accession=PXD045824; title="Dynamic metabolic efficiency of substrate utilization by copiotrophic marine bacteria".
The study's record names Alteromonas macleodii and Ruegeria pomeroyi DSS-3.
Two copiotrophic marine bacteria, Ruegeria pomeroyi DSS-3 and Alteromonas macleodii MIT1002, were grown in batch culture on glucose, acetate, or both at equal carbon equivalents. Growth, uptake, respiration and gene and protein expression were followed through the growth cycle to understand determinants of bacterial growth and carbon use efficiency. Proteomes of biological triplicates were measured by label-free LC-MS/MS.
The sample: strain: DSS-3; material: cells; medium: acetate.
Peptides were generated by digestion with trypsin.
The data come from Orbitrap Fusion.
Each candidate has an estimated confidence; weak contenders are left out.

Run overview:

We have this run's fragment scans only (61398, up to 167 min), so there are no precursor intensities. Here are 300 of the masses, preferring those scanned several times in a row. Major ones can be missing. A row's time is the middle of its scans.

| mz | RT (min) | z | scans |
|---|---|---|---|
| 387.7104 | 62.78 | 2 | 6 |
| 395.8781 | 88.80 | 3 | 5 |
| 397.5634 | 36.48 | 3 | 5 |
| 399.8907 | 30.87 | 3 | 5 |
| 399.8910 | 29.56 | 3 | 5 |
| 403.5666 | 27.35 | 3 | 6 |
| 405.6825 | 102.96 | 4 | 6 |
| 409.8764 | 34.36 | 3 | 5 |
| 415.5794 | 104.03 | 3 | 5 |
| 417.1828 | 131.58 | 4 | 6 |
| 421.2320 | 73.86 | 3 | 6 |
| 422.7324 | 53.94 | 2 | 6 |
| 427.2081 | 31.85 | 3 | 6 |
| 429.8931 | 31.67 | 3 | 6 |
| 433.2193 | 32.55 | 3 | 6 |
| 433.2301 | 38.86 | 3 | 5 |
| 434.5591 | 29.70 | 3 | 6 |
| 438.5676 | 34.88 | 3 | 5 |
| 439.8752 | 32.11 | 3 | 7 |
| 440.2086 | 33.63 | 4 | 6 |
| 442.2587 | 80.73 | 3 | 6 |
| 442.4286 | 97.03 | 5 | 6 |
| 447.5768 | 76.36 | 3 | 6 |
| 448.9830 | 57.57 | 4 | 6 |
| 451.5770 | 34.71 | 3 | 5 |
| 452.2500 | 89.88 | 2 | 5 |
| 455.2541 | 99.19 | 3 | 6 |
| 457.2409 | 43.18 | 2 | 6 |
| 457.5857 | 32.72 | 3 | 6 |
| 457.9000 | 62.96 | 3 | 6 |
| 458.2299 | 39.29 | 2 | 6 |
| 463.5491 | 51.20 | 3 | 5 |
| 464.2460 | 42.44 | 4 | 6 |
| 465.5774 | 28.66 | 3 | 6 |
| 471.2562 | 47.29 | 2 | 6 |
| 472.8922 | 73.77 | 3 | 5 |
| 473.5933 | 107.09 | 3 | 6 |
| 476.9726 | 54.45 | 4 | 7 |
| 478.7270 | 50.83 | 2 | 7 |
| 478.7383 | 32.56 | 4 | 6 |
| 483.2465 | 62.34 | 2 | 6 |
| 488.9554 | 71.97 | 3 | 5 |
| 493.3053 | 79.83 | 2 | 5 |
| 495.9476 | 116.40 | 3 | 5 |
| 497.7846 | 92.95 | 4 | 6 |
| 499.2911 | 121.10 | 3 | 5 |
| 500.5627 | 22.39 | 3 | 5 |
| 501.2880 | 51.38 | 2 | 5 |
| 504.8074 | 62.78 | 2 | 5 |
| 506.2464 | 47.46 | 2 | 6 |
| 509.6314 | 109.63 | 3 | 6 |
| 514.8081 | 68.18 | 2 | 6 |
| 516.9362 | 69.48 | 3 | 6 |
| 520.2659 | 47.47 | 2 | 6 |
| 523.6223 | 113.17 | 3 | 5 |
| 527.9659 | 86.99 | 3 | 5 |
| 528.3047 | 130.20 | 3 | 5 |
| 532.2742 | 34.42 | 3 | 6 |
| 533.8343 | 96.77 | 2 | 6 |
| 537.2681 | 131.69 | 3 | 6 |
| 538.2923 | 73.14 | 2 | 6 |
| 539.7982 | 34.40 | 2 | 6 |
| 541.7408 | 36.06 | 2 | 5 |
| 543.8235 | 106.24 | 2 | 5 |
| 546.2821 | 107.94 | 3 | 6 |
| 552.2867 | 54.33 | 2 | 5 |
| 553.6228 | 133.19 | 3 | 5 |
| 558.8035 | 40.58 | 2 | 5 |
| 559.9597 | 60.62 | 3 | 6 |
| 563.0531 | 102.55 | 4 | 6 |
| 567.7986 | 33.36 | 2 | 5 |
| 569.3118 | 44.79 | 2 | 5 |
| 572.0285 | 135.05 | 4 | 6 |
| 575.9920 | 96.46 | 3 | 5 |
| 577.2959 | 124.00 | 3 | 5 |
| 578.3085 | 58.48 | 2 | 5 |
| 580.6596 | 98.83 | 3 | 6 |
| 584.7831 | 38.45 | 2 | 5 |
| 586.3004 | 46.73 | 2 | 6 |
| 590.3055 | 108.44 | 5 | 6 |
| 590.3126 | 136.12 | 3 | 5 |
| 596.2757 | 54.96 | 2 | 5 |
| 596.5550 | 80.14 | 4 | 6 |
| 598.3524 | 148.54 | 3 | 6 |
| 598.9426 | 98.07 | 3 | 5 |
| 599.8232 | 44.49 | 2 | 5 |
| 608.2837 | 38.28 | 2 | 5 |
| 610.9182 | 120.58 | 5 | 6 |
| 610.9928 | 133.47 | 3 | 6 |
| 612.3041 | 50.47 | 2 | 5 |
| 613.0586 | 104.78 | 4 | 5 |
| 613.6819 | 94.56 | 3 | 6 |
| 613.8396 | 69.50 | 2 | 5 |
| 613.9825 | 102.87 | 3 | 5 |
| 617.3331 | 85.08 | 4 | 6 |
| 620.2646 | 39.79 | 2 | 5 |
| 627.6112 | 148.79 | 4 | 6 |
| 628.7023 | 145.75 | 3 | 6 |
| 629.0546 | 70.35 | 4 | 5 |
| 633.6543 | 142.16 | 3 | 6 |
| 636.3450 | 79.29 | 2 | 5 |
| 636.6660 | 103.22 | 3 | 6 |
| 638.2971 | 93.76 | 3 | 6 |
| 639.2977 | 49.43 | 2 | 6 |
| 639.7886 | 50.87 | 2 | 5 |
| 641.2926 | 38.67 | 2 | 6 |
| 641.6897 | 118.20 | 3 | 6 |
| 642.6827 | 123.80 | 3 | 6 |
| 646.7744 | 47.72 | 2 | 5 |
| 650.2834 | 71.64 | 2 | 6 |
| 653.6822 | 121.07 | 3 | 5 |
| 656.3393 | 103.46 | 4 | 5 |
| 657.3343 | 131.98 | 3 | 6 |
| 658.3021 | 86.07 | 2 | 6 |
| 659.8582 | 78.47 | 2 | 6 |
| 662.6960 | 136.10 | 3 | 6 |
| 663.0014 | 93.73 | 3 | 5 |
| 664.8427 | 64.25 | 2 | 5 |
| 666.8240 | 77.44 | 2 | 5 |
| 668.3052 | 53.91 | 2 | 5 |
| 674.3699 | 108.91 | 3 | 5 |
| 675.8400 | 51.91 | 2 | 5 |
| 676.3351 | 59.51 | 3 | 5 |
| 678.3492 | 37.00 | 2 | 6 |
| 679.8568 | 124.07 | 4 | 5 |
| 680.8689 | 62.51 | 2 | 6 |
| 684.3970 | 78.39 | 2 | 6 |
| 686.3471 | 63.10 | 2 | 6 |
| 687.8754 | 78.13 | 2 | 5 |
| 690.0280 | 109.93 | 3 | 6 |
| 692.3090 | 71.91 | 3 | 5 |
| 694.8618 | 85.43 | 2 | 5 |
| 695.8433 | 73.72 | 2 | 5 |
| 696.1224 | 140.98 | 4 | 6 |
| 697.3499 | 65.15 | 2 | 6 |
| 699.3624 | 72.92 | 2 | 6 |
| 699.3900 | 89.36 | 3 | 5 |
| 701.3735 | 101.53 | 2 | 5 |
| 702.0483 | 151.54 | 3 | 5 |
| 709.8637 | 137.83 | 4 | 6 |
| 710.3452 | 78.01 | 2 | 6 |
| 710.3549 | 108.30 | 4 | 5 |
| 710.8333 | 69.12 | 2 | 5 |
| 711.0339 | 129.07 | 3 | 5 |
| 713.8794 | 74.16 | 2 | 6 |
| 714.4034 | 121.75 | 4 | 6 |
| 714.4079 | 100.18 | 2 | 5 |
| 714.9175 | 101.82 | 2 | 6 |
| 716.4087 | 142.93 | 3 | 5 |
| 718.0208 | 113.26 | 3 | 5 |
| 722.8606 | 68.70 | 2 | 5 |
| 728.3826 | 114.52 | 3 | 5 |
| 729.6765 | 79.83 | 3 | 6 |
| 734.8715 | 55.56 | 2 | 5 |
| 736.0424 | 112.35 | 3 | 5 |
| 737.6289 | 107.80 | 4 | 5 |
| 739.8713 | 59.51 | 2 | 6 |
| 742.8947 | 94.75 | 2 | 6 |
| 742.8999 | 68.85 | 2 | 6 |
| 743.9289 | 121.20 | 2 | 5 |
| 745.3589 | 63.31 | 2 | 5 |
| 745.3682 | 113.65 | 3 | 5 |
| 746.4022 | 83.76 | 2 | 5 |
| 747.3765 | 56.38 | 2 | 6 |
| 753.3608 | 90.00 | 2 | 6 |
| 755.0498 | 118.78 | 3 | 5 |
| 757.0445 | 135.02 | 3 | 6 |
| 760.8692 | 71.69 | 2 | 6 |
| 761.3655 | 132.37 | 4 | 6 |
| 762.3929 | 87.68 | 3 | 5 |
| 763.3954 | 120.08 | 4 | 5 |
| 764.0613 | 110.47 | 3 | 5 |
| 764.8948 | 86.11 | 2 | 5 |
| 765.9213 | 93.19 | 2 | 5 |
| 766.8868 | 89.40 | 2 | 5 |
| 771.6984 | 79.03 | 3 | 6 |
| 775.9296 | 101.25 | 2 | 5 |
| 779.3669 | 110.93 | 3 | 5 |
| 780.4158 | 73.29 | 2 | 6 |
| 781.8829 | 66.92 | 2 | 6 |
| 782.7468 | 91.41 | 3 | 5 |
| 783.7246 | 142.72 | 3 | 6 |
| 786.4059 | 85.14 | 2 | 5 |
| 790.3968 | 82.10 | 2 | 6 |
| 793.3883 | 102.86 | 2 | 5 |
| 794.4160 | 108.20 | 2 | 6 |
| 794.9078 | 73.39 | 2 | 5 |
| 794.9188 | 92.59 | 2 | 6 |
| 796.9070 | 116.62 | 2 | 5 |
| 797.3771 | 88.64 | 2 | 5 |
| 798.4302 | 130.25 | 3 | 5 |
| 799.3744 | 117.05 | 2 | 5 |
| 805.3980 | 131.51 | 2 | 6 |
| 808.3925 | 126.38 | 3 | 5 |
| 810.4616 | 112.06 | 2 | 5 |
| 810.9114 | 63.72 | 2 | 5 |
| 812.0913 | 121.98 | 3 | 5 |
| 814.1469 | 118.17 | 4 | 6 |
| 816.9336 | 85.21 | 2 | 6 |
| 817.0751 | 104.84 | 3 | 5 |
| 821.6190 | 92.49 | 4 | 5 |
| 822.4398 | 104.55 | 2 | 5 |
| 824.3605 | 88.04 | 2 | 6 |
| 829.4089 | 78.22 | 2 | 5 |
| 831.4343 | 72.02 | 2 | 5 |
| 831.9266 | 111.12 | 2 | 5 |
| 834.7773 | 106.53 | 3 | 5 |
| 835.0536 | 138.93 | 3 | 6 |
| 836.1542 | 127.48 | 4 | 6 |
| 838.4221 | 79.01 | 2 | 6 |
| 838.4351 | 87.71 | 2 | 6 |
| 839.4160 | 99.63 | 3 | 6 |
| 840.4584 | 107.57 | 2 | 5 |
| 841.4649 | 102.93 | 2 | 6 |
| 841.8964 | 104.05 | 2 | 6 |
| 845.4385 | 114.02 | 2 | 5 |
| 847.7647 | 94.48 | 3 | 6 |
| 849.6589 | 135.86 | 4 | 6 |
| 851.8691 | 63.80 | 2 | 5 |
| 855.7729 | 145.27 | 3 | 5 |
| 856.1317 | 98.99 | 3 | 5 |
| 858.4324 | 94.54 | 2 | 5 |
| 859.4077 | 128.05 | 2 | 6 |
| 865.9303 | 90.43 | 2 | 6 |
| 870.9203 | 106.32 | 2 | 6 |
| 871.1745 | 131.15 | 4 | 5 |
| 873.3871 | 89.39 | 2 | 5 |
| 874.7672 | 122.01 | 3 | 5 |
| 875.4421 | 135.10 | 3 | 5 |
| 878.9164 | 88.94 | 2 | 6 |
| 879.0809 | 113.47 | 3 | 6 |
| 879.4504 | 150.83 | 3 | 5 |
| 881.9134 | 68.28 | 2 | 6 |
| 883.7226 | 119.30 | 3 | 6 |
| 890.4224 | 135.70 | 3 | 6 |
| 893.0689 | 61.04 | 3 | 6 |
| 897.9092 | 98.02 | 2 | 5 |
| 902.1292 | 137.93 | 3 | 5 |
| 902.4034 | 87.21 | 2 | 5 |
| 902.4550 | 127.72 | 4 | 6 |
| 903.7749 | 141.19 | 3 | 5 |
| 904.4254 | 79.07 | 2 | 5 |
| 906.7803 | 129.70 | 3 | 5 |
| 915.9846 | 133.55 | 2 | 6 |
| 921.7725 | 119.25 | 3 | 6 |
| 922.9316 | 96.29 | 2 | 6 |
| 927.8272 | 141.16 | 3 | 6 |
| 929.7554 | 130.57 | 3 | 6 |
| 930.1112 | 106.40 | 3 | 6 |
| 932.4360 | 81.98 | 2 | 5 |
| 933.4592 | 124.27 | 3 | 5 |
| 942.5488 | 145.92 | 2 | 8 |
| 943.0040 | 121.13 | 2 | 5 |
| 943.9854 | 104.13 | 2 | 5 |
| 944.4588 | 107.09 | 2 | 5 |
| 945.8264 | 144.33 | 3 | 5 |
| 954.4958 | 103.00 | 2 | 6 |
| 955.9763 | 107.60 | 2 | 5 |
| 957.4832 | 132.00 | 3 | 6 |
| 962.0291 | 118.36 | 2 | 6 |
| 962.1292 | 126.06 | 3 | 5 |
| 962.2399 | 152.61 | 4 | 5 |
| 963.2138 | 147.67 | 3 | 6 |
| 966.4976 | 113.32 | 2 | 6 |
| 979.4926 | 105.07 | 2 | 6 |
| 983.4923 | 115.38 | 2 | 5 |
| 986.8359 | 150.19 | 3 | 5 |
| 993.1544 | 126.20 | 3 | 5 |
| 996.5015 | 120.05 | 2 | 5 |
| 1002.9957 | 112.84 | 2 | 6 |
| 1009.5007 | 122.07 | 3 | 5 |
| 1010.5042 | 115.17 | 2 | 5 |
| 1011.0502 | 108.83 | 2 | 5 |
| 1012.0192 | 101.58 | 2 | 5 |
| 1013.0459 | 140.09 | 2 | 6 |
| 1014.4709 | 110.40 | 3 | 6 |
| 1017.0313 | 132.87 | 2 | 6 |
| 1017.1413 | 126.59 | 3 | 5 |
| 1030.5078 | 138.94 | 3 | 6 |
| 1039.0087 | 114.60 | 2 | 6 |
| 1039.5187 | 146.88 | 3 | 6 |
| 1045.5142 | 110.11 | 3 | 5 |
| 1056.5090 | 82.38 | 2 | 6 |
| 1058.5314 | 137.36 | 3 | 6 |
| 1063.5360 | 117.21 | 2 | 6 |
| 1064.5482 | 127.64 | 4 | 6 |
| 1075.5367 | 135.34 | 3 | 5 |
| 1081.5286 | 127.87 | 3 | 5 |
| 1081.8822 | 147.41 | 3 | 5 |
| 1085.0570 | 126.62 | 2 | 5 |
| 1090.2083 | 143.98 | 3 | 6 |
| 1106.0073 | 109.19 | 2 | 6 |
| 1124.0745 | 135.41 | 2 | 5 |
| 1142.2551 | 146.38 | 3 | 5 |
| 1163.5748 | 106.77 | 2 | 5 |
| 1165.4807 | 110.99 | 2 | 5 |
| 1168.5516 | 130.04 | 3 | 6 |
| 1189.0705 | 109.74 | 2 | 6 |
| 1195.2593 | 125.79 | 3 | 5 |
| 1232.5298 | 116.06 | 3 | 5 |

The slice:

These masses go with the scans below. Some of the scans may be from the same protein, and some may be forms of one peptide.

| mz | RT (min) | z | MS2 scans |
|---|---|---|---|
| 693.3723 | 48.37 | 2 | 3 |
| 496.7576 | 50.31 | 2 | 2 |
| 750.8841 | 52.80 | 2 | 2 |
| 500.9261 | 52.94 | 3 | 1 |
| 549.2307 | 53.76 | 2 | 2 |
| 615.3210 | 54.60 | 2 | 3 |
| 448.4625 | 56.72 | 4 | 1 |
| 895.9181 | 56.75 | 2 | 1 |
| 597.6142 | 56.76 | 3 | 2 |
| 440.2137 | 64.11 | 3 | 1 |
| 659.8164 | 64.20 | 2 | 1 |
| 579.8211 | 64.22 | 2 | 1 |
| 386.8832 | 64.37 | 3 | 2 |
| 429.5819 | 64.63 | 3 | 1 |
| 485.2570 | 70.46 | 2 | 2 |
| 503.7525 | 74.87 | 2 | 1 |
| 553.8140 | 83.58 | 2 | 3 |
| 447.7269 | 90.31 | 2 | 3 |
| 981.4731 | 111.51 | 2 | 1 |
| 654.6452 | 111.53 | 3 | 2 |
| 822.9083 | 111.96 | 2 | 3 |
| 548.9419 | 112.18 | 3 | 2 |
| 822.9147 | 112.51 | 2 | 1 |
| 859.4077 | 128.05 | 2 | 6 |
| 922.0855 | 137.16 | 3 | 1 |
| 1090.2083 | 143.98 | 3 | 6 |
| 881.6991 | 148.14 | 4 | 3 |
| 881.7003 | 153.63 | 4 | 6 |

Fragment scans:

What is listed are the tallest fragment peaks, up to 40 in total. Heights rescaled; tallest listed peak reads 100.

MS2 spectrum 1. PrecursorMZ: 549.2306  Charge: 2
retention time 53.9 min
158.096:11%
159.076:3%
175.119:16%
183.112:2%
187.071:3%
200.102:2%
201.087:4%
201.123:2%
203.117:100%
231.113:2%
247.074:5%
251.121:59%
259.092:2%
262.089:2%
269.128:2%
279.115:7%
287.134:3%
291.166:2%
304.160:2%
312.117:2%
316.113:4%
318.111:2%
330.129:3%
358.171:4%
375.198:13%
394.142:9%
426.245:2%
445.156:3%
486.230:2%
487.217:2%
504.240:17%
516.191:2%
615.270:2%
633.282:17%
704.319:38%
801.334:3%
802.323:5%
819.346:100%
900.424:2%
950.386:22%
ID: FMDAEEAER, 0.99
Labelled peaks:
ion	m/z
internal-DA-CO	159.076
y1	175.119
internal-DA	187.071
internal-AE	201.087
internal-MD	247.074
a2	251.121
internal-EE	259.092
b2	279.115
y2-NH3	287.134
y2	304.160
internal-AEE-H2O	312.117
internal-DAE	316.113
internal-MDA	318.111
internal-AEE	330.129
y3-NH3	358.171
y3	375.198
b3	394.142
internal-DAEE	445.156
y4-H2O	486.230
y4-NH3	487.217
y4	504.240
y5-H2O	615.270
y5	633.282
y6	704.319
y7-H2O	801.334
y7-NH3	802.323
y7	819.346
y8	950.386

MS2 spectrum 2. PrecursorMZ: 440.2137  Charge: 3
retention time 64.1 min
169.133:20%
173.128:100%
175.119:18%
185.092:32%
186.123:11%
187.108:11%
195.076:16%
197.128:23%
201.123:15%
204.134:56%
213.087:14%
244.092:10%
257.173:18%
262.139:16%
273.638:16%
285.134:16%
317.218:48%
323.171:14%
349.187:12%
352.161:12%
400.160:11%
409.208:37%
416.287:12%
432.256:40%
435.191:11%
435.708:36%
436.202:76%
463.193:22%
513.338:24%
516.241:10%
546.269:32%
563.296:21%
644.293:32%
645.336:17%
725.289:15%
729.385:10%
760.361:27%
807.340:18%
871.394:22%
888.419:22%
ID: ETSIQDVHFDK, 0.99
Labelled peaks:
ion	m/z
b2-H2O	213.087
y2	262.139
y4++	273.638
y5++	323.171
internal-DVH	352.161
internal-HFD	400.160
y3	409.208
y7-H2O++	435.708
y7-NH3++	436.202
y4	546.269
y5	645.336
y6	760.361
y7-NH3	871.394
y7	888.419
Apparently also in the isolation window: YGSHTFNPVIGK (3+), giving y2 204.134, y3 317.218, y4 416.287, y5 513.338, b7 807.340

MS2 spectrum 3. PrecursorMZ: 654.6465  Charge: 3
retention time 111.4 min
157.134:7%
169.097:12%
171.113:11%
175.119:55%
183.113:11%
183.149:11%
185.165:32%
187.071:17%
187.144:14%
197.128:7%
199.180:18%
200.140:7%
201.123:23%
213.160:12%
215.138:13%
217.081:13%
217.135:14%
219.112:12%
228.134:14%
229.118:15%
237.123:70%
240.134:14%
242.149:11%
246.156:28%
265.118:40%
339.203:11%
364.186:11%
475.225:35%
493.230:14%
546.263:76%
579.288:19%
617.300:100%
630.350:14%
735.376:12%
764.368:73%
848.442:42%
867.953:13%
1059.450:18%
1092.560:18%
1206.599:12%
ID: TYVEVYSENLFAAANDR, 0.99
Labelled peaks:
ion	m/z
y1	175.119
internal-NL-CO	200.140
internal-VE-CO	201.123
internal-SE	217.081
internal-FA	219.112
internal-NL	228.134
internal-VE	229.118
a2	237.123
b2	265.118
b3	364.186
y4	475.225
b4	493.230
y5	546.263
y6	617.300
y7	764.368

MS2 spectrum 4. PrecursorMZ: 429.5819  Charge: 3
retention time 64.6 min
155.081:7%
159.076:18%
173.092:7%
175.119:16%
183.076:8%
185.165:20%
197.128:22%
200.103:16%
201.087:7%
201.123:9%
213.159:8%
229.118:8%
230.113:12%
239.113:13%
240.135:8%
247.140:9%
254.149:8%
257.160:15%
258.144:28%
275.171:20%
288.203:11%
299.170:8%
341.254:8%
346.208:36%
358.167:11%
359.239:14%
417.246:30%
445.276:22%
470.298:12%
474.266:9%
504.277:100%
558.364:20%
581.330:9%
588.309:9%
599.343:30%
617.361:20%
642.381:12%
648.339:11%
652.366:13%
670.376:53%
ID: KLVEEALSAAQK, 0.99
Labelled peaks:
ion	m/z
internal-SA	159.076
internal-EA-CO	173.092
internal-EA-H2O	183.076
internal-LV-CO	185.165
internal-AQ	200.103
internal-EA	201.087
internal-LS	201.123
internal-LV	213.159
internal-VE	229.118
internal-SAA	230.113
y2-H2O	257.160
y2-NH3	258.144
y2	275.171
b3	341.254
y3	346.208
y4	417.246
b4	470.298
y5	504.277
b5-H2O	581.330
b5	599.343
y6	617.361
a6	642.381
b6-H2O	652.366
b6	670.376

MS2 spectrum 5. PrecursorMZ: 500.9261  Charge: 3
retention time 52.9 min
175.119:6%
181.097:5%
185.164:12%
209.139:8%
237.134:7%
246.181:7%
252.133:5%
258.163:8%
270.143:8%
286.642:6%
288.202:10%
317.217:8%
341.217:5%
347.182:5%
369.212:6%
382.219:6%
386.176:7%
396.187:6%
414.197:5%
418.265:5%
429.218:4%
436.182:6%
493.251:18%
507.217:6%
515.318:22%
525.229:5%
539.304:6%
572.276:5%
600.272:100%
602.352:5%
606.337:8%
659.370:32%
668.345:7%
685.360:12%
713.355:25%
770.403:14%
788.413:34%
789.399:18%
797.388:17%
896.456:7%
ID: DRGGDVIEGSPTAVK, 0.99
Labelled peaks:
ion	m/z
y2	246.181
internal-PTA-H2O	252.133
y5++	258.163
internal-PTA	270.143
y3	317.217
internal-PTAV	369.212
b4	386.176
y4	418.265
y5	515.318
a6	572.276
b6	600.272
y6	602.352
y7	659.370
a7	685.360
b7	713.355
y8-H2O	770.403
y8	788.413
Apparently also in the isolation window: HVQQLVEENHLR (3+), giving y1 175.119, b2 237.134, y2 288.202, b4 493.251, y4 539.304, b5 606.337, y5 668.345, y6 797.388, y7 896.456

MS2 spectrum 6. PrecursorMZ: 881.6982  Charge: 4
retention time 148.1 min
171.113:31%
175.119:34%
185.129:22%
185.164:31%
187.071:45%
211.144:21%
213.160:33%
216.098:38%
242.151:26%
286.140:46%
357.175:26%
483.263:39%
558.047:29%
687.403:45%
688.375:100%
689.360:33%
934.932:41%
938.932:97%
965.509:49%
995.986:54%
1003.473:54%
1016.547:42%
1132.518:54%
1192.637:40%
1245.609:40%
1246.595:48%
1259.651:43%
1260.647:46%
ID: LNRPDALNALNTQLLGELC[Carbamidomethyl]TALEEADGNDKVR, 0.90
Labelled peaks:
ion	m/z
internal-LG	171.113
y1	175.119
internal-AL	185.129
internal-DA	187.071
internal-NT	216.098
internal-QL	242.151
b9++	483.263
y6	688.375
y17++	938.932
b9	965.509
y9	1003.473
y10	1132.518
b11	1192.637
y11	1245.609

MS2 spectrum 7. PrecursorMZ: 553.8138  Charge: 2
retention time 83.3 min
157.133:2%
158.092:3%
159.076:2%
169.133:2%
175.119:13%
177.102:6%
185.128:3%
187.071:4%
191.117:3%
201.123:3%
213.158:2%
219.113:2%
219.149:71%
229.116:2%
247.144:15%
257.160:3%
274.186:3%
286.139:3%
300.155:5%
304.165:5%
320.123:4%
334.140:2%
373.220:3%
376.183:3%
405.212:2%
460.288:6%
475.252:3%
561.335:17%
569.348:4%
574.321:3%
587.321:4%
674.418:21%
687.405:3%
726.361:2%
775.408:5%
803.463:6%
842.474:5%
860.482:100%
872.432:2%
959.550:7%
ID: FVGELTSVVR, 0.99
Labelled peaks:
ion	m/z
y1-NH3	158.092
internal-GE-CO	159.076
y1	175.119
internal-GE	187.071
a2	219.149
b2	247.144
y2-NH3	257.160
y2	274.186
internal-VGE	286.139
internal-GEL	300.155
b3	304.165
y4	460.288
y5	561.335
y6	674.418
y7	803.463
y8-H2O	842.474
y8	860.482
y9	959.550

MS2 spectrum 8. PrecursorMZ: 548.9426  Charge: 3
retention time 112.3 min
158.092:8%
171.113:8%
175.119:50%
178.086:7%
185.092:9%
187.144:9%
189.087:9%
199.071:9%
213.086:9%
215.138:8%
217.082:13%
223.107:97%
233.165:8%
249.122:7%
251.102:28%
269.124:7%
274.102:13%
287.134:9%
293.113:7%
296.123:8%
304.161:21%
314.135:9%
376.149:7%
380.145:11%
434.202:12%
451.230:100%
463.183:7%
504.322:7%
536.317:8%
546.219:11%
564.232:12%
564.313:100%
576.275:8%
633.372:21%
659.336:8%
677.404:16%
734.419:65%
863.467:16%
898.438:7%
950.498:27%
ID: SYETTLSEGLLFER, 0.99
Labelled peaks:
ion	m/z
y1-NH3	158.092
internal-GL	171.113
y1	175.119
internal-TL-CO	187.144
internal-SE-CO	189.087
internal-SE-H2O	199.071
internal-TL	215.138
internal-SE	217.082
a2	223.107
b2	251.102
internal-SEG	274.102
y2-NH3	287.134
internal-YE	293.113
y2	304.161
b3	380.145
y3-NH3	434.202
y3	451.230
b4-H2O	463.183
b5-H2O	564.232
y4	564.313
y5	677.404
y6	734.419
y7	863.467
y8	950.498

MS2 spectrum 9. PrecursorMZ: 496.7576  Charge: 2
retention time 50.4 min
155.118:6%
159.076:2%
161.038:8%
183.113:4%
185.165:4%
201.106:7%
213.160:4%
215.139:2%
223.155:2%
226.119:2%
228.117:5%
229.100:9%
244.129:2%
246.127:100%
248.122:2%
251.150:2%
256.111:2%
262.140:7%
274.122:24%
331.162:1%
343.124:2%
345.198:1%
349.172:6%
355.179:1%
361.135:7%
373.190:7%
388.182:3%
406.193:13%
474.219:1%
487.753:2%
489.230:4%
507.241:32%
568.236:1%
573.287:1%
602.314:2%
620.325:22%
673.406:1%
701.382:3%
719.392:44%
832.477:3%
ID: C[Carbamidomethyl]IVITGSDK, 0.99
Labelled peaks:
ion	m/z
internal-TG	159.076
internal-IV-CO	185.165
internal-IV	213.160
internal-IT	215.139
y2-H2O	244.129
a2	246.127
b2-H2O	256.111
y2	262.140
b2	274.122
y3-H2O	331.162
a3	345.198
y3	349.172
b3-H2O	355.179
internal-TGSD	361.135
b3	373.190
y4-H2O	388.182
y4	406.193
prec-H2O++	487.753
y5-H2O	489.230
y5	507.241
y6-H2O	602.314
y6	620.325
y7-H2O	701.382
y7	719.392
y8	832.477

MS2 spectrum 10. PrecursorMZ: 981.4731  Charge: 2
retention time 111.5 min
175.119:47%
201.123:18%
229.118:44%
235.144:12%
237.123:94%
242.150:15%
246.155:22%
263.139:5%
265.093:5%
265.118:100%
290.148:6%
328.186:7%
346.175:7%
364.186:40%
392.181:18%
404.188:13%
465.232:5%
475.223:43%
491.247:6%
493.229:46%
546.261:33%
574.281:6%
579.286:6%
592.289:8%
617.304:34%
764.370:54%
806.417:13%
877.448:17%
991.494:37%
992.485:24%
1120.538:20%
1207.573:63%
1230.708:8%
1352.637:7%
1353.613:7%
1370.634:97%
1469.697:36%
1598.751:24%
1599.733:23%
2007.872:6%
The same neutral mass as scan 3, at another charge and at about the same time. Recurring here: that scan's b2, b3, b4, y1, y4, y5, y6 and y7.
ID: TYVEVYSENLFAAANDR, 0.90
Labelled peaks:
ion	m/z
y1	175.119
internal-VE-CO	201.123
internal-VE	229.118
internal-YV-CO	235.144
a2	237.123
internal-YV	263.139
b2	265.118
y2	290.148
internal-VEV	328.186
b3-H2O	346.175
b3	364.186
internal-YVE	392.181
y3	404.188
a4	465.232
y4	475.223
internal-YVEV	491.247
b4	493.229
y5	546.261
b5-H2O	574.281
b5	592.289
y6	617.304
y7	764.370
y8	877.448
y9	991.494
y10	1120.538
y11	1207.573
y12-H2O	1352.637
y12-NH3	1353.613
y12	1370.634
y13	1469.697
y14	1598.751

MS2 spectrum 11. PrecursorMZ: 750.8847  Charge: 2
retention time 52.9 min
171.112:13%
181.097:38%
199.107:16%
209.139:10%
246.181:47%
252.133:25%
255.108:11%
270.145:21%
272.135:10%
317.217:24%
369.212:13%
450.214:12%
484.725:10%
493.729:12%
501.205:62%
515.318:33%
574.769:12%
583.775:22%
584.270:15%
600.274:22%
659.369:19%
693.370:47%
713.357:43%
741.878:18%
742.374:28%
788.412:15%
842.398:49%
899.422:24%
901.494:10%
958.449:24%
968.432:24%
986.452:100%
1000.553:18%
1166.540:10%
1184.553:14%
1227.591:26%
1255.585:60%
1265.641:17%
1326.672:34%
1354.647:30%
Same neutral mass as scan 5, in a different charge state and at about the same time. The peaks in common include scan 5's b6, b7, y2, y3, y5, y7 and y8.
ID: DRGGDVIEGSPTAVK, 0.99
Labelled peaks:
ion	m/z
internal-AV	171.112
internal-PT-H2O	181.097
internal-PT	199.107
y2	246.181
internal-PTA-H2O	252.133
b2-NH3	255.108
internal-PTA	270.145
b2	272.135
y3	317.217
internal-PTAV	369.212
b9++	450.214
b10-H2O++	484.725
b10++	493.729
b5	501.205
y5	515.318
b12-H2O++	583.775
b12-NH3++	584.270
b6	600.274
y7	659.369
y14++	693.370
b7	713.357
prec-H2O++	741.878
prec-NH3++	742.374
y8	788.412
b8	842.398
b9	899.422
y9	901.494
b10-H2O	968.432
b10	986.452
y10	1000.553
b12-H2O	1166.540
b12	1184.553
a13	1227.591
b13	1255.585
b14	1354.647

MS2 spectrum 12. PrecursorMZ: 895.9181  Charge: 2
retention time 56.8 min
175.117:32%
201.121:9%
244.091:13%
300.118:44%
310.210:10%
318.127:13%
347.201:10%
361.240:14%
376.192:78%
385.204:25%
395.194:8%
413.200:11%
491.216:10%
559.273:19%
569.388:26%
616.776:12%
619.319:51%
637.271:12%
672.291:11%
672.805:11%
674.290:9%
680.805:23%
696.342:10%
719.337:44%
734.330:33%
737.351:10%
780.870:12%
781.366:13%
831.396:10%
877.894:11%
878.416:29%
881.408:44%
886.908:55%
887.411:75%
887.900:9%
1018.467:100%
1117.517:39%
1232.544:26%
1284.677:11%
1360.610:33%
Against scan 2, the neutral mass is about 472.20 Da heavier. Shifted by that mass: that scan's y2 to 734.330 (y6 here), y3 to 881.408 (y7 here), y4 to 1018.467 (y8 here), y5 to 1117.517 (y9 here), y6 to 1232.544 (y10 here).
ID: ETSIQDVHFDKDSNR, 0.99
Labelled peaks:
ion	m/z
y1	175.117
internal-SI	201.121
internal-QD	244.091
b3-H2O	300.118
b3	318.127
y3	376.192
b4-H2O	413.200
y4	491.216
b5	559.273
y10++	616.776
y5	619.319
y11-NH3++	672.291
b6	674.290
y11++	680.805
y6	734.330
y12++	737.351
y13++	780.870
y13++ isotope	781.366
y14++	831.396
y7	881.408
prec-H2O++	886.908
prec-NH3++	887.411
y8	1018.467
y9	1117.517
y10	1232.544
y11	1360.610

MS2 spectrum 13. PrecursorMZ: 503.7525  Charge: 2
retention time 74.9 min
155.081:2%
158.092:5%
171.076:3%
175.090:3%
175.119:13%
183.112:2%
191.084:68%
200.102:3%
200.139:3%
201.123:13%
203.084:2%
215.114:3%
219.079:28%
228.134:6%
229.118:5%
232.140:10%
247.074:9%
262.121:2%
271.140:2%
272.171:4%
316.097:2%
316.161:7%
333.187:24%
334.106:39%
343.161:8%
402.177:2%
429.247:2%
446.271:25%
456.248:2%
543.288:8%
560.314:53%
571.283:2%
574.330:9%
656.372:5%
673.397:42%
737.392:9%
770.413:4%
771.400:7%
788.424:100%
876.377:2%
ID: SMDLNLTGR, 0.99
Labelled peaks:
ion	m/z
y1-NH3	158.092
y1	175.119
a2	191.084
internal-LN-CO	200.139
internal-DL-CO	201.123
y2-NH3	215.114
b2	219.079
internal-LN	228.134
internal-DL	229.118
y2	232.140
internal-MD	247.074
b3-H2O	316.097
y3-NH3	316.161
y3	333.187
b3	334.106
internal-DLN	343.161
y4-NH3	429.247
y4	446.271
internal-DLNL	456.248
y5-NH3	543.288
y5	560.314
y6-NH3	656.372
y6	673.397
y7-H2O	770.413
y7-NH3	771.400
y7	788.424

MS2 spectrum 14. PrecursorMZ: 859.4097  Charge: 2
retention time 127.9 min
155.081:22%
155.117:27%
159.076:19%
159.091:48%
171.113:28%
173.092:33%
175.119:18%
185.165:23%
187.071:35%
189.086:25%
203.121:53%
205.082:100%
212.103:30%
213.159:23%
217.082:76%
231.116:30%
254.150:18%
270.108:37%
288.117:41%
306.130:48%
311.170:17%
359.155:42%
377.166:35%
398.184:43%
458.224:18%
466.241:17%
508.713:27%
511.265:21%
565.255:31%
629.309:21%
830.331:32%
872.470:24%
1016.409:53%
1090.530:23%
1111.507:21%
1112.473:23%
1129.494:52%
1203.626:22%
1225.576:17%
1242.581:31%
ID: VMGTDDPNWLLVATDA, 0.99
Labelled peaks:
ion	m/z
internal-AT-H2O	155.081
internal-GT	159.076
imm. W	159.091
internal-VA	171.113
internal-AT	173.092
internal-LV-CO	185.165
y2-H2O	187.071
internal-TD-CO	189.086
a2	203.121
y2	205.082
internal-PN	212.103
internal-LV	213.159
internal-TD	217.082
b2	231.116
y3-H2O	288.117
y3	306.130
y4-H2O	359.155
y4	377.166
internal-PNW	398.184
y5-H2O	458.224
internal-PNWL	511.265
b8	830.331
b9	1016.409
b10-NH3	1112.473
b10	1129.494
b11	1242.581

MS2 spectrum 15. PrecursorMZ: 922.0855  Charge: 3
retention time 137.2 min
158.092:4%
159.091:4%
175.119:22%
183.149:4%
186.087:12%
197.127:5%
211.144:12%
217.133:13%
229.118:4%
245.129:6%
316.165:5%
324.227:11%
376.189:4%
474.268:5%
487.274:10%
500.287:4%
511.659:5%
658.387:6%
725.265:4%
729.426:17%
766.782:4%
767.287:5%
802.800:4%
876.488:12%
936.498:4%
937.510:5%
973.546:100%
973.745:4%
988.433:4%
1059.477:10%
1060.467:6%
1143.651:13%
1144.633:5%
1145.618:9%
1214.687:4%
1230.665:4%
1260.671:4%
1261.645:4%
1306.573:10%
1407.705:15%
ID: no peptide assigned

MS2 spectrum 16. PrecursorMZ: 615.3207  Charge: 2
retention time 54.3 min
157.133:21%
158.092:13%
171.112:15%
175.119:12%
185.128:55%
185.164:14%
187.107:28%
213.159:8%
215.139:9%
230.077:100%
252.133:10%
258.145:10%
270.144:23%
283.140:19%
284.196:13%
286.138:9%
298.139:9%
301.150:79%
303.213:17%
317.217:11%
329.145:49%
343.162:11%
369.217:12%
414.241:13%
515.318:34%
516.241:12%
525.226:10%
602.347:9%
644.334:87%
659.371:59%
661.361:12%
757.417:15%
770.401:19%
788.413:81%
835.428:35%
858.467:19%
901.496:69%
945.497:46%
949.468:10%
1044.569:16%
Compared with scan 11, the neutral mass is about 271.13 Da lighter. Shared peaks include that scan's y3, y5, y7, y8 and y9. Moved by the same mass: scan 11's b5 to 230.077 (b3 here), b6 to 329.145 (b4 here).
ID: GGDVIEGSPTAVK, 0.99
Labelled peaks:
ion	m/z
b3	230.077
internal-PTA-H2O	252.133
internal-PTA	270.144
internal-SPT	286.138
a4	301.150
y3	317.217
b4	329.145
internal-GSPT	343.162
y5	515.318
y6	602.347
y7	659.371
y8-H2O	770.401
y8	788.413
y9	901.496
Apparently also in the isolation window: LAVSTLPEDRK (2+), giving b2 185.128, b3 284.196, y2 303.213, y5 644.334, y6 757.417, y7 858.467, y8 945.497, y9 1044.569

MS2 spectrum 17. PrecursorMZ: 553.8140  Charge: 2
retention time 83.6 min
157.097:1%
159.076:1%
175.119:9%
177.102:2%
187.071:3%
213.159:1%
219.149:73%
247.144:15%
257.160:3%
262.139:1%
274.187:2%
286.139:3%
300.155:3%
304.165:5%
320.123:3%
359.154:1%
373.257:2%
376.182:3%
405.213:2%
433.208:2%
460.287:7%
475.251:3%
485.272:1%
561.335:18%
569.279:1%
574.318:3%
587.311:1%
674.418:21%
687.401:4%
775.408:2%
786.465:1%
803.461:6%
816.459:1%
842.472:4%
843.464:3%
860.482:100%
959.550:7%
Same precursor as scan 7 and at about the same time. The peaks in common include scan 7's y1, y2, y4, y5, y6, y7, y8 and y9.
ID: FVGELTSVVR, 0.99
Labelled peaks:
ion	m/z
internal-VG	157.097
internal-GE-CO	159.076
y1	175.119
internal-GE	187.071
a2	219.149
b2	247.144
y2-NH3	257.160
y2	274.187
internal-VGE	286.139
internal-GEL	300.155
b3	304.165
y3	373.257
a4	405.213
b4	433.208
y4	460.287
y5	561.335
y6	674.418
y7	803.461
y8-H2O	842.472
y8	860.482
y9	959.550

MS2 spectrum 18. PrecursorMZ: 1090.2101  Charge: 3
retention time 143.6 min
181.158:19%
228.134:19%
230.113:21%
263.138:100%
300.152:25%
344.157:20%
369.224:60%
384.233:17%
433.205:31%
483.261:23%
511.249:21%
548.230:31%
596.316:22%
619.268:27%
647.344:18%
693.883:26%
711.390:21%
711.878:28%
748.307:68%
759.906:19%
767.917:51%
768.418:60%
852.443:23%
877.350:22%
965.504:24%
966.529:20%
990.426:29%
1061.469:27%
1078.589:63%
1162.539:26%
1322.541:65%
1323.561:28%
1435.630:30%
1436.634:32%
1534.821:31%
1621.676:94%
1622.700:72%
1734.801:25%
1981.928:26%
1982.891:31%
Against scan 6, the neutral mass is about 255.16 Da lighter. Recurring here: scan 6's b9 and b9++. Moved by the same mass: scan 6's y9 to 748.307 (y7 here), y10 to 877.350 (y8 here).
ID: LNRPDALNALNTQLLGELC[Carbamidomethyl]TALEEADGNDK, 0.99
Labelled peaks:
ion	m/z
b2	228.134
internal-TQ	230.113
internal-DAL	300.152
internal-NTQ	344.157
b3	384.233
y4	433.205
b9++	483.261
internal-PDALN	511.249
y5	548.230
b5	596.316
y6	619.268
b12++	647.344
b13++	711.390
y7	748.307
b14++	767.917
b14++ isotope	768.418
y8	877.350
b9	965.504
y9	990.426
y10	1061.469
b10	1078.589
y11	1162.539
y12	1322.541
y13	1435.630
y13 isotope	1436.634
b14	1534.821
y15	1621.676
y16	1734.801

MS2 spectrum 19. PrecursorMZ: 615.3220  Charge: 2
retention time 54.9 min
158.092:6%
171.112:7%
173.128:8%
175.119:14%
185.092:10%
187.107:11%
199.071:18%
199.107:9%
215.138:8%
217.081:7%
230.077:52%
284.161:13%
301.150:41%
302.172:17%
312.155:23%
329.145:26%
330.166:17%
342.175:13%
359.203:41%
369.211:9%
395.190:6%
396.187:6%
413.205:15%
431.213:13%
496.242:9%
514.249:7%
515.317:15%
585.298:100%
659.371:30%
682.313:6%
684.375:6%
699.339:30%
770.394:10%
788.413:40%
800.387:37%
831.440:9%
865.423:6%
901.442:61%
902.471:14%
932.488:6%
Same precursor as scan 16. Recurring here: scan 16's b3, b4, y5, y7 and y8.
ID: GGDVIEGSPTAVK, 0.90
Labelled peaks:
ion	m/z
b3	230.077
a4	301.150
b4	329.145
internal-PTAV	369.211
y5	515.317
y7	659.371
y8	788.413

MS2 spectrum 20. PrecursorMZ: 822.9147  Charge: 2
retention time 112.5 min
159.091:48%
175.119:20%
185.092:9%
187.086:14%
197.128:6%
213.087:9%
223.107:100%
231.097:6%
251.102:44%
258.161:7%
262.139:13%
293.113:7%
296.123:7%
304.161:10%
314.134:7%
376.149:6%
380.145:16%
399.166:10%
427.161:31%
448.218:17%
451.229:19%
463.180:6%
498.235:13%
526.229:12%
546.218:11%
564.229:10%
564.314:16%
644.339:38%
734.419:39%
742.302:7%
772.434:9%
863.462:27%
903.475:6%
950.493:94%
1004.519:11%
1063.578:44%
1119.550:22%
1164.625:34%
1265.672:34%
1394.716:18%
The same neutral mass as scan 8, at another charge and at about the same time. The peaks in common include that scan's b3, y1, y2, y3, y4, y6, y7 and y8.
ID: SYETTLSEGLLFER, 0.90
Labelled peaks:
ion	m/z
y1	175.119
internal-ET-H2O	213.087
a2	223.107
internal-ET	231.097
b2	251.102
internal-YE	293.113
y2	304.161
b3	380.145
y3	451.229
b4-H2O	463.180
b5-H2O	564.229
y4	564.314
y6	734.419
y7	863.462
y8	950.493
y9	1063.578
y10	1164.625
y11	1265.672
y12	1394.716

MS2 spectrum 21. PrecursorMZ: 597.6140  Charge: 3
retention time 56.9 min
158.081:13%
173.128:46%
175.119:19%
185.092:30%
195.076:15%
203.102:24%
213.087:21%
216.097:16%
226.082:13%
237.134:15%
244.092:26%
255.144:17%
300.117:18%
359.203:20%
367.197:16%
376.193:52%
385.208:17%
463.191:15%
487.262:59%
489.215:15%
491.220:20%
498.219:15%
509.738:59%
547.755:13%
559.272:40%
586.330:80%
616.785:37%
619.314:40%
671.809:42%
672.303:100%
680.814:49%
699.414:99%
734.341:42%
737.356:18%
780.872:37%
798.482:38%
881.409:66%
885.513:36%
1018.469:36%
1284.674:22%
Same neutral mass as scan 12, at another charge and at about the same time. The peaks in common include scan 12's y5, y6, y7, y8, y10++, y11++, y12++ and y13++.
ID: ETSIQDVHFDKDSNR, 0.99
Labelled peaks:
ion	m/z
y1	175.119
a2	203.102
b2-H2O	213.087
internal-VH	237.134
b3-H2O	300.117
y3	376.193
y4	491.220
y8++	509.738
b5	559.272
y10++	616.785
y5	619.314
y11-H2O++	671.809
y11-NH3++	672.303
y11++	680.814
y6	734.341
y12++	737.356
y13++	780.872
y7	881.409
y8	1018.469
Apparently also in the isolation window: NEHKPGNMSVLVQSPR (3+), giving b2 244.092, y3 359.203, y4 487.262, y5 586.330, y6 699.414, y7 798.482, y8 885.513, y12 1284.674

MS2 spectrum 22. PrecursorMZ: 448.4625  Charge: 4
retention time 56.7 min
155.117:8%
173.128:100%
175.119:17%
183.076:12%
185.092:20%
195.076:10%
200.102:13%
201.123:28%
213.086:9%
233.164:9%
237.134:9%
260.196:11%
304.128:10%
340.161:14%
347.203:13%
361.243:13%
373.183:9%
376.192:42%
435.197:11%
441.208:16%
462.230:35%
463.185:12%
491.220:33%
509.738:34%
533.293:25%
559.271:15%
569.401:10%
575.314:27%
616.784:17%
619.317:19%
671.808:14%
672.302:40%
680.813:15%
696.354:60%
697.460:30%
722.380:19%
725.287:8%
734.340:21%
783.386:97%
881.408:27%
The same neutral mass as scan 21, in a different charge state and at about the same time. Shared peaks include that scan's y3, y4, y5, y6, y7, y8++, y10++ and y11++.
ID: ETSIQDVHFDKDSNR, 0.99
Labelled peaks:
ion	m/z
y1	175.119
b2-H2O	213.086
y8+++	340.161
y9+++	373.183
y3	376.192
y7++	441.208
y4	491.220
y8++	509.738
b5	559.271
y10++	616.784
y5	619.317
y11-H2O++	671.808
y11-NH3++	672.302
y11++	680.813
y6	734.340
y7	881.408

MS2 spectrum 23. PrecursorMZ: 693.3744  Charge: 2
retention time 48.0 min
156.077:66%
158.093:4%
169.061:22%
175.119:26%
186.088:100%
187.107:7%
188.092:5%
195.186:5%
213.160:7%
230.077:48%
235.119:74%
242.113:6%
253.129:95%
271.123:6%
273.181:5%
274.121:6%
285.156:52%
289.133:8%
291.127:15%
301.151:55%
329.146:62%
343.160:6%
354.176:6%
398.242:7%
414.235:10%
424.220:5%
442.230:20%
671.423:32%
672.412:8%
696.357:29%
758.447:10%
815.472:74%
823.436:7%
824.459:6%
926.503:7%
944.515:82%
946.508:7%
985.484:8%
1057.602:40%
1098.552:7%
Compared with scan 19, this peptide measures about 156.10 Da heavier. The peaks in common include that scan's b3 and b4. Moved by the same mass: scan 19's y5 to 671.423 (y6 here), y7 to 815.472 (y8 here), y8 to 944.515 (y9 here).
ID: GGDVIEGSPTAVKR, 0.99
Labelled peaks:
ion	m/z
y1-NH3	158.093
y1	175.119
b3	230.077
internal-GSP	242.113
a4	301.151
b4	329.146
internal-GSPT	343.160
a5	414.235
b5-H2O	424.220
b5	442.230
y6	671.423
y7	758.447
y8	815.472
y9-H2O	926.503
y9	944.515
y10	1057.602

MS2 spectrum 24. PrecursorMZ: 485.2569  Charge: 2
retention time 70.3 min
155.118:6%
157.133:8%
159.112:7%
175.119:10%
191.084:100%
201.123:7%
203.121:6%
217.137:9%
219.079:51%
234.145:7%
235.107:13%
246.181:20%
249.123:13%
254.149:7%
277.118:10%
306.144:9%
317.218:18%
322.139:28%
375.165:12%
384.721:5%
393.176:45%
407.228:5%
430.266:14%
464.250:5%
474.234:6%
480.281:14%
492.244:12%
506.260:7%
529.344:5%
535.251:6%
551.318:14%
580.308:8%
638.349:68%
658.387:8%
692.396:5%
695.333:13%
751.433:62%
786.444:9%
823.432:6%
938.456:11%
ID: SMISAYAVK, 0.99
Labelled peaks:
ion	m/z
a2	191.084
internal-IS	201.123
b2	219.079
internal-AY	235.107
y2	246.181
internal-AYA	306.144
y3	317.218
internal-SAY	322.139
internal-SAYA	393.176
y4	480.281
y5	551.318
y6	638.349
y7	751.433
Apparently also in the isolation window: GDIVMDKDEYIR (3+), giving y1 175.119, y4 580.308, y5 695.333, y6 823.432, y7 938.456

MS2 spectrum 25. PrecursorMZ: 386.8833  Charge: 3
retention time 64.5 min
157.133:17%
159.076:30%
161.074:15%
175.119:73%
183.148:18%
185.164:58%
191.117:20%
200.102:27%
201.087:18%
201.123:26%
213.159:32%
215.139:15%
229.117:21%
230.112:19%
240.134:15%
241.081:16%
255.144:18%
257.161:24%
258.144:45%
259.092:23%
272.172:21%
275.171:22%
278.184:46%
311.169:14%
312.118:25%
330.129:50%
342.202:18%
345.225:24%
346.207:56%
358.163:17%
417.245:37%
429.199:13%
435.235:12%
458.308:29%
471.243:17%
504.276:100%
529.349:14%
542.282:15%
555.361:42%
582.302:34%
Against scan 4, the neutral mass is about 128.10 Da lighter. Shared peaks include scan 4's y2, y3, y4 and y5. Moved by the same mass: that scan's b3 to 213.159 (b2 here), b4 to 342.202 (b3 here), b5 to 471.243 (b4 here), b6 to 542.282 (b5 here).
ID: LVEEALSAAQK, 0.99
Labelled peaks:
ion	m/z
a2	185.164
b2	213.159
internal-SAA	230.112
y2-H2O	257.161
y2-NH3	258.144
y2	275.171
internal-EEA-H2O	312.118
internal-EEA	330.129
b3	342.202
y3	346.207
internal-VEE	358.163
y4	417.245
internal-VEEA	429.199
b4	471.243
y5	504.276
b5	542.282

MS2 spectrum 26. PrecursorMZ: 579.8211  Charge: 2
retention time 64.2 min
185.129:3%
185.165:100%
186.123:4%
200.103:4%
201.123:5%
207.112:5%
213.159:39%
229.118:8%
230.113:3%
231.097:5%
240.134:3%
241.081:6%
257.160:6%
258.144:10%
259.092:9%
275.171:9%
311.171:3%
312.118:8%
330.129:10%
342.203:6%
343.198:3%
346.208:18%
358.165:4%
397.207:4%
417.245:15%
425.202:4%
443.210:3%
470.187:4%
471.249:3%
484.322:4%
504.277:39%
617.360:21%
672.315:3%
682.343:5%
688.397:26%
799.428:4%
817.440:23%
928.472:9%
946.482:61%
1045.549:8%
The same neutral mass as scan 25, at another charge and at about the same time. Recurring here: that scan's b2, b3, b4, y2, y3, y4 and y5.
ID: LVEEALSAAQK, 0.99
Labelled peaks:
ion	m/z
internal-AL	185.129
a2	185.165
internal-AQ	200.103
internal-LS	201.123
b2	213.159
internal-VE	229.118
internal-SAA	230.113
internal-EE-CO	231.097
internal-EE-H2O	241.081
y2-H2O	257.160
y2-NH3	258.144
internal-EE	259.092
y2	275.171
internal-EEA-H2O	312.118
internal-EEA	330.129
b3	342.203
internal-ALSA	343.198
y3	346.208
y4	417.245
internal-EEAL	443.210
b4	471.249
y5	504.277
y6	617.360
y7	688.397
y8-H2O	799.428
y8	817.440
y9-H2O	928.472
y9	946.482
y10	1045.549

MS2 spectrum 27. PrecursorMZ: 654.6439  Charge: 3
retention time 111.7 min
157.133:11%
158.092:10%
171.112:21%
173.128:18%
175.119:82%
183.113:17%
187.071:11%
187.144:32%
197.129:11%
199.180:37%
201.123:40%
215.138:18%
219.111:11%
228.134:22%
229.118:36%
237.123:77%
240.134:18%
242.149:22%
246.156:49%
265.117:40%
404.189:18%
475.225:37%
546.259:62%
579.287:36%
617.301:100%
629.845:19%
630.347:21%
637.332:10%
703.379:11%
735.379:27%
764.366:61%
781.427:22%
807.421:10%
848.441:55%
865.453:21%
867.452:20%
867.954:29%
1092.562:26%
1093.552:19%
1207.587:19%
Same precursor as scan 3 and at about the same time. The peaks in common include scan 3's b2, y1, y4, y5, y6 and y7.
ID: TYVEVYSENLFAAANDR, 0.99
Labelled peaks:
ion	m/z
y1-NH3	158.092
y1	175.119
internal-VE-CO	201.123
internal-FA	219.111
internal-NL	228.134
internal-VE	229.118
a2	237.123
b2	265.117
y3	404.189
y4	475.225
y5	546.259
y6	617.301
y7	764.366

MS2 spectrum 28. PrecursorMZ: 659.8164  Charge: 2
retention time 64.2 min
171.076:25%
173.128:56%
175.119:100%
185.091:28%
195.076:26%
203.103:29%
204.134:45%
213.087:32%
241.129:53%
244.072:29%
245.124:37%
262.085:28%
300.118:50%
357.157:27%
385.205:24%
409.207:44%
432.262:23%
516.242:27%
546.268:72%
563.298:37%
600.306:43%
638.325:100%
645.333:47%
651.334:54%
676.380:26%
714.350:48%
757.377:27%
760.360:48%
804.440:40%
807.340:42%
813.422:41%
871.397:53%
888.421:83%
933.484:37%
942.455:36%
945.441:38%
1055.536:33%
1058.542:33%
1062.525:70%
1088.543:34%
Same neutral mass as scan 2, at another charge and at about the same time. Shared peaks include that scan's y3, y4, y5, y6 and y7.
ID: ETSIQDVHFDK, 0.99
Labelled peaks:
ion	m/z
a2	203.103
b2-H2O	213.087
b3-H2O	300.118
y3	409.207
y4	546.268
y5	645.333
y6	760.360
y7-NH3	871.397
y7	888.421
y9	1088.543
Apparently also in the isolation window: TREEQLMGLSR (2+), giving y1 175.119, b4 516.242, y5 563.298, y6 676.380, y7 804.440, y8 933.484, b8 945.441, y9 1062.525

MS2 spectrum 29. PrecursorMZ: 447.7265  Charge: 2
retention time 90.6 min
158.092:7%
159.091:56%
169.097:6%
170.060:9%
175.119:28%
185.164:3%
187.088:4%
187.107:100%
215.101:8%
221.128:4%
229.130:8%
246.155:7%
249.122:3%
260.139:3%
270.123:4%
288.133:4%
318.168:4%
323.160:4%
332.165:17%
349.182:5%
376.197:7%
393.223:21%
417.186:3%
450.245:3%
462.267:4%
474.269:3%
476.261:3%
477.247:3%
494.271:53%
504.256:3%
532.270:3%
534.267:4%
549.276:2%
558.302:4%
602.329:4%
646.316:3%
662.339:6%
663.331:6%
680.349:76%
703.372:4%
ID: DVWTFAR, 0.99
Labelled peaks:
ion	m/z
y1-NH3	158.092
imm. W	159.091
y1	175.119
a2	187.107
b2	215.101
internal-TF-CO	221.128
y2-NH3	229.130
y2	246.155
internal-TF	249.122
internal-WT-CO	260.139
internal-WT-H2O	270.123
internal-WT	288.133
y5-NH3++	332.165
y3-NH3	376.197
y3	393.223
y4-H2O	476.261
y4-NH3	477.247
y4	494.271
internal-VWTF	534.267
y5-H2O	662.339
y5	680.349

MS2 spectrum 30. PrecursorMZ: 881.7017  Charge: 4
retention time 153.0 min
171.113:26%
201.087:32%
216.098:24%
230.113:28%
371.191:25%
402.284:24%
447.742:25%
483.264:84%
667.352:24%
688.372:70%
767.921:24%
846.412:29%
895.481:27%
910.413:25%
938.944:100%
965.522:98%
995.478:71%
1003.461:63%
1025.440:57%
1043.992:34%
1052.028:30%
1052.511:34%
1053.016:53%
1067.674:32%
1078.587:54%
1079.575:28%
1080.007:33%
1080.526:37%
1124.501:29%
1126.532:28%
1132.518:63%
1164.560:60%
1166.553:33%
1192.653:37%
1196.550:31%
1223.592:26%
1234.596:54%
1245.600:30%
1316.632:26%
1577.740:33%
Same precursor as scan 6, but 5 min later. Shared peaks include scan 6's b9, b9++, b11, y6, y9, y10, y11 and y17++.
ID: LNRPDALNALNTQLLGELC[Carbamidomethyl]TALEEADGNDKVR, 0.99
Labelled peaks:
ion	m/z
internal-LG	171.113
internal-EA	201.087
internal-NT	216.098
internal-TQ	230.113
y3	402.284
b8++	447.742
b9++	483.264
b6	667.352
y6	688.372
b14++	767.921
y16++	910.413
y17++	938.944
b9	965.522
y18++	995.478
y9	1003.461
y19++	1052.028
b10	1078.587
y10	1132.518
y21++	1166.553
b11	1192.653
y22++	1223.592
y11	1245.600
y12	1316.632
y14	1577.740

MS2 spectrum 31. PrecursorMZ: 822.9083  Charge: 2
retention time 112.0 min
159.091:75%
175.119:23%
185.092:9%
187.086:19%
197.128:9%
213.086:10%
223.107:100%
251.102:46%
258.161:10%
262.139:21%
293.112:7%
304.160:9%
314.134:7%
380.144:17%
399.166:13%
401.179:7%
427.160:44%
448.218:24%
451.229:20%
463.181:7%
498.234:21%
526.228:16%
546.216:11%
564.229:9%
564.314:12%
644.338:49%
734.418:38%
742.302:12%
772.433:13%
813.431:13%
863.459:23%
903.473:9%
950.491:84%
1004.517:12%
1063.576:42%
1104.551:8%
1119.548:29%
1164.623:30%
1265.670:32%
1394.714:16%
Same neutral mass as scan 8, in a different charge state and at about the same time. The peaks in common include that scan's b3, y1, y2, y3, y4, y6, y7 and y8.
ID: SYETTLSEGLLFER, 0.99
Labelled peaks:
ion	m/z
y1	175.119
a2	223.107
b2	251.102
internal-YE	293.112
y2	304.160
b3	380.144
y3	451.229
b4-H2O	463.181
b5-H2O	564.229
y4	564.314
y6	734.418
y7	863.459
y8	950.491
y9	1063.576
y10	1164.623
y11	1265.670
y12	1394.714

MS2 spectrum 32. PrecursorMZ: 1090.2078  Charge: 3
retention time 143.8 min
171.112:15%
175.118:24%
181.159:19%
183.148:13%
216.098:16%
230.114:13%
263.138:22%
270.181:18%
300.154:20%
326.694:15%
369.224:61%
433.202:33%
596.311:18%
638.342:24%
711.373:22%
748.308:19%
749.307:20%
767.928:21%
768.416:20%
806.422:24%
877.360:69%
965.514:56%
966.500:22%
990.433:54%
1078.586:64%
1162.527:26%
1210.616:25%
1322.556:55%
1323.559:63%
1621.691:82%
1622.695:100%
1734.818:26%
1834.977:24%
The same precursor as scan 18 and at about the same time. Recurring here: scan 18's y4, y7, y8, y9, y11, y12, y15 and y16.
ID: LNRPDALNALNTQLLGELC[Carbamidomethyl]TALEEADGNDK, 0.90
Labelled peaks:
ion	m/z
internal-LG	171.112
internal-NT	216.098
internal-TQ	230.114
internal-DAL	300.154
y4	433.202
b5	596.311
b12-H2O++	638.342
b13++	711.373
y7	748.308
b14++	767.928
y8	877.360
b9	965.514
y9	990.433
b10	1078.586
y11	1162.527
y12	1322.556
y12 isotope	1323.559
y15	1621.691
y15 isotope	1622.695
y16	1734.818

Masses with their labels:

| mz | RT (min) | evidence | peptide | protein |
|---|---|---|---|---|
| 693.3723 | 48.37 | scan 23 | GGDVIEGSPTAVKR | Transporter, Tim44 family (Q5LLN6) |
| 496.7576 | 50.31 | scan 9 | C[Carbamidomethyl]IVITGSDK | enoyl-CoA hydratase (Q5LWT8) |
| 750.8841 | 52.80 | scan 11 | DRGGDVIEGSPTAVK | Transporter, Tim44 family (Q5LLN6) |
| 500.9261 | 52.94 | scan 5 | DRGGDVIEGSPTAVK | Transporter, Tim44 family (Q5LLN6) |
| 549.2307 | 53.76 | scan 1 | FMDAEEAER | enoyl-CoA hydratase (Q5LWT8) |
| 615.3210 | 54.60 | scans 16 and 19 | GGDVIEGSPTAVK | Transporter, Tim44 family (Q5LLN6) |
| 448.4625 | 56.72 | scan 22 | ETSIQDVHFDKDSNR | Transporter, Tim44 family (Q5LLN6) |
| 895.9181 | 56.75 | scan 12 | ETSIQDVHFDKDSNR | Transporter, Tim44 family (Q5LLN6) |
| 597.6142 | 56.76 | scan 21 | ETSIQDVHFDKDSNR | Transporter, Tim44 family (Q5LLN6) |
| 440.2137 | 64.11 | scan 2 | ETSIQDVHFDK | Transporter, Tim44 family (Q5LLN6) |
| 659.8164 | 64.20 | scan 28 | ETSIQDVHFDK | Transporter, Tim44 family (Q5LLN6) |
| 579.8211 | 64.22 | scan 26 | LVEEALSAAQK | enoyl-CoA hydratase (Q5LWT8) |
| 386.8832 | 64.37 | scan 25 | LVEEALSAAQK | enoyl-CoA hydratase (Q5LWT8) |
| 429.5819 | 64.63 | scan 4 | KLVEEALSAAQK | enoyl-CoA hydratase (Q5LWT8) |
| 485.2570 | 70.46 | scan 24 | SMISAYAVK | enoyl-CoA hydratase (Q5LWT8) |
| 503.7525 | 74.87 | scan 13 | SMDLNLTGR | enoyl-CoA hydratase (Q5LWT8) |
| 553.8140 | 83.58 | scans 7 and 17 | FVGELTSVVR | Transporter, Tim44 family (Q5LLN6) |
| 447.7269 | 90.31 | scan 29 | DVWTFAR | Transporter, Tim44 family (Q5LLN6) |
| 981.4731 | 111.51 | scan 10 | TYVEVYSENLFAAANDR | enoyl-CoA hydratase (Q5LWT8) |
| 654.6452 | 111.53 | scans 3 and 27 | TYVEVYSENLFAAANDR | enoyl-CoA hydratase (Q5LWT8) |
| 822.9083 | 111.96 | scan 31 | SYETTLSEGLLFER | enoyl-CoA hydratase (Q5LWT8) |
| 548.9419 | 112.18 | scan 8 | SYETTLSEGLLFER | enoyl-CoA hydratase (Q5LWT8) |
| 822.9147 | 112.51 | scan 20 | SYETTLSEGLLFER | enoyl-CoA hydratase (Q5LWT8) |
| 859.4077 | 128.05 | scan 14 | VMGTDDPNWLLVATDA | Transporter, Tim44 family (Q5LLN6) |
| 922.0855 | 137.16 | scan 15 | unassigned | - |
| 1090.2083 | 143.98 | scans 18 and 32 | LNRPDALNALNTQLLGELC[Carbamidomethyl]TALEEADGNDK | enoyl-CoA hydratase (Q5LWT8) |
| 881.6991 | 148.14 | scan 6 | LNRPDALNALNTQLLGELC[Carbamidomethyl]TALEEADGNDKVR | enoyl-CoA hydratase (Q5LWT8) |
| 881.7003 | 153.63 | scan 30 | LNRPDALNALNTQLLGELC[Carbamidomethyl]TALEEADGNDKVR | enoyl-CoA hydratase (Q5LWT8) |

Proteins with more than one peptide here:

- Scans 1, 3, 4, 6, 8, 9, 10, 13, 18, 20, 24, 25, 26, 27, 30, 31 and 32: 10 peptides of enoyl-CoA hydratase (SPO0147, Q5LWT8). These scans cover residues 19-59, 74-90, 156-173, 185-196, 201-209 and 215-228 of its 258 residues.
- Scans 2, 5, 7, 11, 12, 14, 16, 17, 19, 21, 22, 23, 28 and 29: 8 peptides of Transporter, Tim44 family (SPO3886, Q5LLN6). These scans cover residues 147-161, 168-193 and 196-218 of its 218 residues.